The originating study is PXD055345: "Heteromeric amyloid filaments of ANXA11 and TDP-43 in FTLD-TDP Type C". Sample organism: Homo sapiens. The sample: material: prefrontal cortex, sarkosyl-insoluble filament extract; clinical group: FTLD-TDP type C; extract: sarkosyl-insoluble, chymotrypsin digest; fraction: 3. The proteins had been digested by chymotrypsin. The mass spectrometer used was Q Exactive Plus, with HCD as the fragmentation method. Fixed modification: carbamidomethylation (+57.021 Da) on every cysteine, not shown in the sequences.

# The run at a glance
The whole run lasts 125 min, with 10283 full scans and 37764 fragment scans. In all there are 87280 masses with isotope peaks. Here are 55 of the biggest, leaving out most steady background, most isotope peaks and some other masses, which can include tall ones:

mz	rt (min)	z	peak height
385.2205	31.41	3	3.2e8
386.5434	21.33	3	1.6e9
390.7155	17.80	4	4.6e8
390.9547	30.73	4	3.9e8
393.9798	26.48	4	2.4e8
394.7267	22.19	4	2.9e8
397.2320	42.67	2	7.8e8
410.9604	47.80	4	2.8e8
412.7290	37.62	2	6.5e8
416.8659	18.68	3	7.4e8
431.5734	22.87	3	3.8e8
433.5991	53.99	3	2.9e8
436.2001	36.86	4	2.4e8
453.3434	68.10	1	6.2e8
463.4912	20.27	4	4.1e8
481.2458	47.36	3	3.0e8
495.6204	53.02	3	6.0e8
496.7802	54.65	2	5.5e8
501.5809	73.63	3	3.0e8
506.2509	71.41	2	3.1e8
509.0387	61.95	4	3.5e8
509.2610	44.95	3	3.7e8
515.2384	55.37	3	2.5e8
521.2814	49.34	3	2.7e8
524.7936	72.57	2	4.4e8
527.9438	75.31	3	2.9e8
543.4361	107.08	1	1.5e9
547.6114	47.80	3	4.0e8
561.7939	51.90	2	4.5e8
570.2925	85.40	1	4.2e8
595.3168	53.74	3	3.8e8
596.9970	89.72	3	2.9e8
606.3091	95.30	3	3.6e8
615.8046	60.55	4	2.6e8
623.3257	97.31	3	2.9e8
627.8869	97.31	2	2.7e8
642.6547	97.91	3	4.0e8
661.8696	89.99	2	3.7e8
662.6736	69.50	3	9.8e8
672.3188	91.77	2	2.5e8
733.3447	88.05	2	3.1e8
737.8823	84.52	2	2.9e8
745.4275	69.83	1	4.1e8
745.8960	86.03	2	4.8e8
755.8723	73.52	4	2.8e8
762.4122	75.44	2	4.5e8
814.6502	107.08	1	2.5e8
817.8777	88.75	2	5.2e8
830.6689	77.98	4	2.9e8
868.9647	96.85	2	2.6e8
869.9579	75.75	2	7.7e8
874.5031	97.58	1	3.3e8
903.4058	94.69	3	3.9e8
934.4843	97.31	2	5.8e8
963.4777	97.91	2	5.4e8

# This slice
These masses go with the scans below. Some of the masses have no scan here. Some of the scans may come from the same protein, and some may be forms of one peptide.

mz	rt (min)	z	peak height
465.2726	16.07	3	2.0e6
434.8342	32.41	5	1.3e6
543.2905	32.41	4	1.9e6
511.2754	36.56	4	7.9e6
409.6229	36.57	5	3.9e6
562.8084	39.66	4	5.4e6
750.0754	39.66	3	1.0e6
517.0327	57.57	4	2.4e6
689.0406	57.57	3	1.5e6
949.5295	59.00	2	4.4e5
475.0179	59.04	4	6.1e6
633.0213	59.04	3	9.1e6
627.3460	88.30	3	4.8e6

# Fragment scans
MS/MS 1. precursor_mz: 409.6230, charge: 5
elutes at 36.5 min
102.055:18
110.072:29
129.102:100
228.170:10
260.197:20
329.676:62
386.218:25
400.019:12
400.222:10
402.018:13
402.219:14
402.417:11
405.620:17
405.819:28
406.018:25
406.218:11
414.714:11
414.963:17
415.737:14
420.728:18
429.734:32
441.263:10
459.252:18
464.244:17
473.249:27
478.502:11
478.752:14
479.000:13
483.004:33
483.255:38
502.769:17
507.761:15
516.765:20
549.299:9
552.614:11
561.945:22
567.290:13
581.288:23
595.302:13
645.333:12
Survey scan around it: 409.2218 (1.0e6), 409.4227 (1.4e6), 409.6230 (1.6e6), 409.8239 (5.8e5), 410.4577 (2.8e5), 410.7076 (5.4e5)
Peak assignments:
m/z 260.197: y2 +KL
m/z 441.263: y7++
m/z 549.299: y9++ +SE
m/z 329.676: b5++
m/z 386.218: b6++ +L
m/z 429.734: b7++ +S
m/z 473.249: b8++ +S
m/z 516.765: b9++ +S
m/z 581.288: b10++ +E
m/z 645.333: b11++ +K
m/z 561.945: b14+++ +QEH
m/z 420.728: b7-H2O++
m/z 464.244: b8-H2O++
m/z 507.761: b9-H2O++
m/z 405.620: precursor-H2O^5
m/z 405.819: precursor-NH3^5
m/z 228.170: internal VK
m/z 102.055: immonium E
m/z 110.072: immonium H
m/z 406.018: precursor-NH3^5 13C
m/z 406.218: precursor-NH3^5 13C2
Suggested sequence: VRMRDLSSSEKQEHVKL as its M+2 isotope [near certain]
Source protein: Dynactin subunit 1 (DCTN1, Q14203)

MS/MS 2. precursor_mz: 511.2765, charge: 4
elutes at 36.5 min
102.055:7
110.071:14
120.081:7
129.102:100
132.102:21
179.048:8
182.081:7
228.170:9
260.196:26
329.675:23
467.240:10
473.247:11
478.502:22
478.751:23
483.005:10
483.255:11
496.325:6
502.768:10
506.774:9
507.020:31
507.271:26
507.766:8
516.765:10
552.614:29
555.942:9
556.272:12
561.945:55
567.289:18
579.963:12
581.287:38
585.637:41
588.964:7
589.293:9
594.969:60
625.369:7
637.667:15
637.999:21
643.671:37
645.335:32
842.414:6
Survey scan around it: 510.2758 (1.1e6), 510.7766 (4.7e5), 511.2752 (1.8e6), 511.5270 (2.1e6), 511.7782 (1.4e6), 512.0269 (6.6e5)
Peak assignments:
m/z 132.102: y1 +L
m/z 260.196: y2 +K
m/z 496.325: y4 +HV
m/z 625.369: y5 +E
m/z 329.675: b5++
m/z 473.247: b8++ +LSS
m/z 516.765: b9++ +S
m/z 581.287: b10++ +E
m/z 645.335: b11++ +K
m/z 842.414: b14++ +QEH
m/z 561.945: b14+++
m/z 594.969: b15+++ +V
m/z 637.667: b16+++ +K
m/z 120.081: b2-NH3++
m/z 507.766: b9-H2O++
m/z 506.774: precursor-H2O++++
m/z 507.020: precursor-NH3++++
m/z 228.170: internal VK
m/z 102.055: immonium E
m/z 110.071: immonium H
m/z 507.271: precursor-NH3++++ 13C
m/z 637.999: b16+++ 13C
Suggested sequence: VRMRDLSSSEKQEHVKL [near certain]
Source protein: Dynactin subunit 1 (DCTN1, Q14203)

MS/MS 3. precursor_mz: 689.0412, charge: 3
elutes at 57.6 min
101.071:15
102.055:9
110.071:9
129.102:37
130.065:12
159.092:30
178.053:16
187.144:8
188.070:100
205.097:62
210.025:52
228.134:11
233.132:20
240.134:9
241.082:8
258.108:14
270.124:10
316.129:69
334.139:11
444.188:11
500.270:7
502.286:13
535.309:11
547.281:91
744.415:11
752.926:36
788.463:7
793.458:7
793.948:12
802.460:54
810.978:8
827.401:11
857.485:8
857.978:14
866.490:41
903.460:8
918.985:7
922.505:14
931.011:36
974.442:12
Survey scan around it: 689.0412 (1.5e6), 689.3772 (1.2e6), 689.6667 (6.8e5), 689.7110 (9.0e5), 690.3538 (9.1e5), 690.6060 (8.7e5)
Peak assignments:
m/z 205.097: y1 +W
m/z 334.139: y2 +E
m/z 500.270: b4
m/z 752.926: b12++
m/z 802.460: b13++ +V
m/z 866.490: b14++ +Q
m/z 931.011: b15++ +E
m/z 316.129: y2-H2O
m/z 444.188: y3-H2O
m/z 240.134: b2-H2O
m/z 744.415: b12-NH3++
m/z 793.458: b13-H2O++
m/z 793.948: b13-NH3++
m/z 857.485: b14-H2O++
m/z 857.978: b14-NH3++
m/z 922.505: b15-NH3++
m/z 228.134: internal QV
m/z 258.108: internal EQ
m/z 101.071: immonium Q
m/z 102.055: immonium E
m/z 110.071: immonium H
m/z 159.092: immonium W
Suggested sequence: KELEKHKIQLEQVQEW [very likely]
Source protein: Dynactin subunit 1 (DCTN1, Q14203)

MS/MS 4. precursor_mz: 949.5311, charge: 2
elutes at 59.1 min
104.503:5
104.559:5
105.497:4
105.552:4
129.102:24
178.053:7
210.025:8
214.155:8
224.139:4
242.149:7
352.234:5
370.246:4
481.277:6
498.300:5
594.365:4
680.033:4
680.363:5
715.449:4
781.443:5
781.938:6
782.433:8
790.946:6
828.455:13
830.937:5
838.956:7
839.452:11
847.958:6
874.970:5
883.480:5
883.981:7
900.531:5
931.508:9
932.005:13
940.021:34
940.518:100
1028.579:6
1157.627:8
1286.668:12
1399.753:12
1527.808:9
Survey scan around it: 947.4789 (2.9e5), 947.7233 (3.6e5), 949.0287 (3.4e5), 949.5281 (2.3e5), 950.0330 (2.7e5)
Peak assignments:
m/z 715.449: y6
m/z 900.531: y8 +NA
m/z 1028.579: y9 +Q
m/z 1157.627: y10 +E
m/z 1286.668: y11 +E
m/z 1399.753: y12 +L
m/z 1527.808: y13 +Q
m/z 828.455: y14++ +K
m/z 242.149: b2 +QL
m/z 370.246: b3 +K
m/z 498.300: b4 +Q
m/z 847.958: b14++
m/z 883.480: b15++ +A
m/z 224.139: b2-H2O
m/z 352.234: b3-H2O
m/z 481.277: b4-NH3
m/z 594.365: b5-NH3
m/z 781.443: b13-H2O++
m/z 781.938: b13-NH3++
m/z 838.956: b14-H2O++
m/z 839.452: b14-NH3++
m/z 874.970: b15-NH3++
m/z 214.155: a2
m/z 940.021: precursor-H2O++
m/z 940.518: precursor-NH3++
m/z 782.433: b13-NH3++ 13C
m/z 883.981: b15++ 13C
Suggested sequence: QLKQLEEQNARLKDAL as its M+1 isotope [near certain]
Source protein: Dynactin subunit 1 (DCTN1, Q14203)

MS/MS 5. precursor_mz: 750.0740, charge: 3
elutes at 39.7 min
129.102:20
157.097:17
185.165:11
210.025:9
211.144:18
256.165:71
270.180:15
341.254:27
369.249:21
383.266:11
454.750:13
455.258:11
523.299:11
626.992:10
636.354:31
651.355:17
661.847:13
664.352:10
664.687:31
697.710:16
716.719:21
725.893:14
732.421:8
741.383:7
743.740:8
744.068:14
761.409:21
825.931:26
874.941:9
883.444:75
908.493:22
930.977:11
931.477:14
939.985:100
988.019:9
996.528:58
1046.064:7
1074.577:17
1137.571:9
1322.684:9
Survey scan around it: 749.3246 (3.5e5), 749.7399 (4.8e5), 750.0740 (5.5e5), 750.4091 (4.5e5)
Peak assignments:
m/z 523.299: y4
m/z 651.355: y5 +Q
m/z 908.493: y8 +GTV
m/z 454.750: y8++
m/z 1137.571: y10 +ND
m/z 1322.684: y12 +GK
m/z 661.847: y12++
m/z 725.893: y13++ +K
m/z 761.409: y14++ +A
m/z 825.931: y15++ +E
m/z 883.444: y16++ +D
m/z 939.985: y17++ +L
m/z 996.528: y18++ +I
m/z 664.687: y18+++
m/z 1046.064: y19++ +V
m/z 697.710: y19+++
m/z 1074.577: y20++ +G
m/z 716.719: y20+++
m/z 157.097: b2 +VG
m/z 256.165: b3 +V
m/z 369.249: b4 +I
m/z 930.977: y17-H2O++
m/z 931.477: y17-NH3++
m/z 988.019: y18-NH3++
m/z 129.102: a2
m/z 341.254: a4
m/z 743.740: precursor-H2O+++
m/z 744.068: precursor-NH3+++
m/z 270.180: internal GVI
m/z 383.266: internal GVIL
Suggested sequence: VGVILDEAKGKNDGTVQGRKY as its M+1 isotope [near certain]
Source protein: Dynactin subunit 1 (DCTN1, Q14203)

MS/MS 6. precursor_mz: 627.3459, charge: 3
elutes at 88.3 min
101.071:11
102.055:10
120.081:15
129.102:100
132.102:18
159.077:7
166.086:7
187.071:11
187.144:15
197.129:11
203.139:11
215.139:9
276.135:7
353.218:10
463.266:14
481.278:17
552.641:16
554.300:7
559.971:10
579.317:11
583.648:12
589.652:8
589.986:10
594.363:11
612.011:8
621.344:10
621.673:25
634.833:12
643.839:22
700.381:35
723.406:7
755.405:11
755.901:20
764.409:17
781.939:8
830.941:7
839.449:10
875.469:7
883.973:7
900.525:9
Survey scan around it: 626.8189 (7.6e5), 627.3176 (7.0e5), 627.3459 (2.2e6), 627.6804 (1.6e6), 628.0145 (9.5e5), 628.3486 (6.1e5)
Peak assignments:
m/z 132.102: y1 +L
m/z 203.139: y2 +A
m/z 900.525: y8
m/z 579.317: y10++ +EQ
m/z 643.839: y11++ +E
m/z 700.381: y12++ +L
m/z 764.409: y13++ +Q
m/z 552.641: y14+++ +K
m/z 353.218: b3 +(pyro)-QLK
m/z 481.278: b4 +Q
m/z 594.363: b5 +L
m/z 723.406: b6 +E
m/z 781.939: b13++
m/z 839.449: b14++ +D
m/z 634.833: y11-H2O++
m/z 755.405: y13-H2O++
m/z 755.901: y13-NH3++
m/z 463.266: b4-H2O
m/z 830.941: b14-NH3++
m/z 197.129: a2
m/z 621.344: precursor-H2O+++
m/z 621.673: precursor-NH3+++
m/z 159.077: internal DA-CO
m/z 187.071: internal DA
m/z 101.071: immonium Q
m/z 102.055: immonium E
Suggested sequence: (pyro)-QLKQLEEQNARLKDAL [near certain]
Source protein: Dynactin subunit 1 (DCTN1, Q14203)

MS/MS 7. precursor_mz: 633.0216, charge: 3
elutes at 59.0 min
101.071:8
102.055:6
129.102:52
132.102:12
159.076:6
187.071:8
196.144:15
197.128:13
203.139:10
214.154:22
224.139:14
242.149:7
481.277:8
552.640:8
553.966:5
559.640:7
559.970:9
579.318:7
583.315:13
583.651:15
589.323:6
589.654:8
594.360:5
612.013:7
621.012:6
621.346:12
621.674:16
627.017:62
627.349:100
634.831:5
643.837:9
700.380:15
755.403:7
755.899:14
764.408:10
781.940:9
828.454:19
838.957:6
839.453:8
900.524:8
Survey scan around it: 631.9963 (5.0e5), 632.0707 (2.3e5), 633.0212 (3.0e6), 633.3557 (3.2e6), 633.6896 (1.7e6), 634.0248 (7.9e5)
Relative to scan 6, the neutral mass is about 17.03 Da heavier. Shared peaks include that scan's y1, y2, y8, y10++, y11++, y12++, y13++ and y14+++.
Peak assignments:
m/z 132.102: y1 +L
m/z 203.139: y2 +A
m/z 900.524: y8
m/z 579.318: y10++ +EQ
m/z 643.837: y11++ +E
m/z 700.380: y12++ +L
m/z 764.408: y13++ +Q
m/z 828.454: y14++ +K
m/z 552.640: y14+++
m/z 242.149: b2 +QL
m/z 634.831: y11-H2O++
m/z 755.403: y13-H2O++
m/z 755.899: y13-NH3++
m/z 224.139: b2-H2O
m/z 481.277: b4-NH3
m/z 594.360: b5-NH3
m/z 781.940: b13-NH3++
m/z 838.957: b14-H2O++
m/z 839.453: b14-NH3++
m/z 101.071: a1
m/z 214.154: a2
m/z 627.017: precursor-H2O+++
m/z 627.349: precursor-NH3+++
m/z 159.076: internal DA-CO
m/z 187.071: internal DA
m/z 102.055: immonium E
Suggested sequence: QLKQLEEQNARLKDAL [near certain]
Source protein: Dynactin subunit 1 (DCTN1, Q14203)

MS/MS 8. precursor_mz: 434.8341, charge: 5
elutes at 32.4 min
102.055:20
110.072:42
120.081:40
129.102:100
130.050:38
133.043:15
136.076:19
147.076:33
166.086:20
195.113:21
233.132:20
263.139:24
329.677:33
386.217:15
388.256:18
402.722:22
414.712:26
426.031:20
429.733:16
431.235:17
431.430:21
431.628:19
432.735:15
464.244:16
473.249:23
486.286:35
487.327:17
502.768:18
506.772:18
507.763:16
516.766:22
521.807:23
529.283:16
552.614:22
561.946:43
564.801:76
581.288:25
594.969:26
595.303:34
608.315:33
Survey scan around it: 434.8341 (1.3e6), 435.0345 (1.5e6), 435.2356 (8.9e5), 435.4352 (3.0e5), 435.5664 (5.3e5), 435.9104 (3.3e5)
Relative to scan 2, this peptide measures about 128.06 Da heavier. Recurring here: that scan's b5++, b8++, b9++, b10++, b14+++ and b15+++. Shifted by that mass: that scan's y2 to 388.256 (y3 here).
Peak assignments:
m/z 147.076: y1 +Q
m/z 388.256: y3 +KL
m/z 487.327: y4 +V
m/z 329.677: b5++
m/z 386.217: b6++ +L
m/z 429.733: b7++ +S
m/z 473.249: b8++ +S
m/z 516.766: b9++ +S
m/z 581.288: b10++ +E
m/z 561.946: b14+++
m/z 594.969: b15+++ +V
m/z 130.050: y1-NH3
m/z 432.735: y7-NH3++
m/z 120.081: b2-NH3++
m/z 464.244: b8-H2O++
m/z 507.763: b9-H2O++
m/z 431.235: precursor-H2O^5
m/z 431.430: precursor-NH3^5
m/z 102.055: immonium E
m/z 110.072: immonium H
m/z 431.628: precursor-NH3^5 13C
m/z 595.303: b15+++ 13C
Suggested sequence: VRMRDLSSSEKQEHVKLQ [near certain]
Source protein: Dynactin subunit 1 (DCTN1, Q14203)

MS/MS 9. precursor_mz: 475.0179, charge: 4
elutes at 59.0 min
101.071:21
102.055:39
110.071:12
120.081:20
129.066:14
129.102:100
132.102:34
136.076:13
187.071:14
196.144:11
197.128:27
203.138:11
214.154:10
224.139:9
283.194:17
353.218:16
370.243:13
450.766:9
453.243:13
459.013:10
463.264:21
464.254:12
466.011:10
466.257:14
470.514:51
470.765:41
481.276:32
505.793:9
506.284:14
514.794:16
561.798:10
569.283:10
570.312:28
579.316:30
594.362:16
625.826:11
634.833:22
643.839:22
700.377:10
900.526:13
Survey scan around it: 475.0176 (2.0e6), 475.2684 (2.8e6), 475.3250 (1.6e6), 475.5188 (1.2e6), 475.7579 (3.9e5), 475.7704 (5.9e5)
Same neutral mass as scan 7, at another charge and at about the same time. The peaks in common include that scan's y1, y2, y8, y10++, y11++ and y12++.
Peak assignments:
m/z 132.102: y1 +L
m/z 203.138: y2 +A
m/z 900.526: y8
m/z 450.766: y8++
m/z 514.794: y9++ +Q
m/z 579.316: y10++ +E
m/z 643.839: y11++ +E
m/z 700.377: y12++ +L
m/z 370.243: b3 +QLK
m/z 505.793: y9-H2O++
m/z 506.284: y9-NH3++
m/z 570.312: y10-H2O++
m/z 634.833: y11-H2O++
m/z 224.139: b2-H2O
m/z 353.218: b3-NH3
m/z 481.276: b4-NH3
m/z 594.362: b5-NH3
m/z 101.071: a1
m/z 214.154: a2
m/z 470.514: precursor-H2O++++
m/z 470.765: precursor-NH3++++
m/z 187.071: internal DA
m/z 102.055: immonium E
Suggested sequence: QLKQLEEQNARLKDAL [near certain]
Source protein: Dynactin subunit 1 (DCTN1, Q14203)

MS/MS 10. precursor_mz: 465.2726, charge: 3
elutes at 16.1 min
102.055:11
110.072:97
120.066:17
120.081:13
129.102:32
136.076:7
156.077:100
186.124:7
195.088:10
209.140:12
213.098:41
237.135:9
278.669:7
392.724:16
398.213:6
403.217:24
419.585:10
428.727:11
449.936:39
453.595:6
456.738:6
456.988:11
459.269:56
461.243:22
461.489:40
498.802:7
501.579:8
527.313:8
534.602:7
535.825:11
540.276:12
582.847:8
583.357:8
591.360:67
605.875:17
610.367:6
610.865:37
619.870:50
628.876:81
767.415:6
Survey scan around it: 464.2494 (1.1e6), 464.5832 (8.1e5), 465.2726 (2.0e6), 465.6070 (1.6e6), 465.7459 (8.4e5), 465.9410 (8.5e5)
Peak assignments:
m/z 156.077: y1 +H
m/z 213.098: y2 +G
m/z 398.213: y4 +GK
m/z 610.367: y6 +VI
m/z 278.669: b5++
m/z 392.724: b7++ +VE
m/z 498.802: b9++ +VI
m/z 527.313: b10++ +G
m/z 591.360: b11++ +K
m/z 619.870: b12++ +G
m/z 195.088: y2-H2O
m/z 120.081: b2-NH3++
m/z 767.415: b7-NH3
m/z 582.847: b11-NH3++
m/z 610.865: b12-H2O++
m/z 459.269: precursor-H2O+++
m/z 186.124: internal GK
m/z 102.055: immonium E
m/z 110.072: immonium H
Suggested sequence: RVGSRVEVIGKGH [near certain]
Source protein: Dynactin subunit 1 (DCTN1, Q14203)

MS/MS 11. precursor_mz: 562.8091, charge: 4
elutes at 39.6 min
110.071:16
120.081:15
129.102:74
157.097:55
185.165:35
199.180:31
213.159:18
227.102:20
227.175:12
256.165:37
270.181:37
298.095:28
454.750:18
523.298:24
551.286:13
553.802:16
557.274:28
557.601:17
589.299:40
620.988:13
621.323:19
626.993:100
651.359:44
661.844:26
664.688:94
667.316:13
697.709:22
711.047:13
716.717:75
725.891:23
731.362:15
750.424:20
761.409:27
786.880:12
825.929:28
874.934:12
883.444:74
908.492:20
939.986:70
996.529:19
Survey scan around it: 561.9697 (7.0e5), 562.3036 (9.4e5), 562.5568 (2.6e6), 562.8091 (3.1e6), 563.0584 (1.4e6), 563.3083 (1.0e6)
Peak assignments:
m/z 523.298: y4
m/z 651.359: y5 +Q
m/z 750.424: y6 +V
m/z 908.492: y8 +GT
m/z 454.750: y8++
m/z 661.844: y12++
m/z 725.891: y13++ +K
m/z 761.409: y14++ +A
m/z 825.929: y15++ +E
m/z 883.444: y16++ +D
m/z 589.299: y16+++
m/z 939.986: y17++ +L
m/z 626.993: y17+++
m/z 996.529: y18++ +I
m/z 664.688: y18+++
m/z 697.709: y19+++ +V
m/z 716.717: y20+++ +G
m/z 157.097: b2 +VG
m/z 256.165: b3 +V
m/z 874.934: y16-NH3++
m/z 129.102: a2
m/z 185.165: internal VI-CO
m/z 199.180: internal IL-CO
m/z 213.159: internal VI
m/z 227.175: internal IL
m/z 270.181: internal GVI
Suggested sequence: VGVILDEAKGKNDGTVQGRKY as its M+1 isotope [near certain]
Source protein: Dynactin subunit 1 (DCTN1, Q14203)

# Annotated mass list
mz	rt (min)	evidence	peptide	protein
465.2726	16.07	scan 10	RVGSRVEVIGKGH	DCTN1
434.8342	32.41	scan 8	VRMRDLSSSEKQEHVKLQ	DCTN1
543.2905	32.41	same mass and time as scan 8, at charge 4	VRMRDLSSSEKQEHVKLQ	DCTN1
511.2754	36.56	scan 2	VRMRDLSSSEKQEHVKL	DCTN1
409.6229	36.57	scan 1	VRMRDLSSSEKQEHVKL as its M+2 isotope	DCTN1
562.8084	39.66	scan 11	VGVILDEAKGKNDGTVQGRKY as its M+1 isotope	DCTN1
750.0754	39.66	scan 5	VGVILDEAKGKNDGTVQGRKY as its M+1 isotope	DCTN1
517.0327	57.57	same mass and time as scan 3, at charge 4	KELEKHKIQLEQVQEW	DCTN1
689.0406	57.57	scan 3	KELEKHKIQLEQVQEW	DCTN1
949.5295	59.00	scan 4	QLKQLEEQNARLKDAL as its M+1 isotope	DCTN1
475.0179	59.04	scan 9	QLKQLEEQNARLKDAL	DCTN1
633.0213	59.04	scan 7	QLKQLEEQNARLKDAL	DCTN1
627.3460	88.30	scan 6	(pyro)-QLKQLEEQNARLKDAL	DCTN1

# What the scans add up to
- Scans 1, 2, 3, 4, 5, 6, 7, 8, 9, 10 and 11: 6 peptides of Dynactin subunit 1 (DCTN1, Q14203). These scans cover residues 28-40, 58-78, 246-261 and 359-392 of its 1278 residues.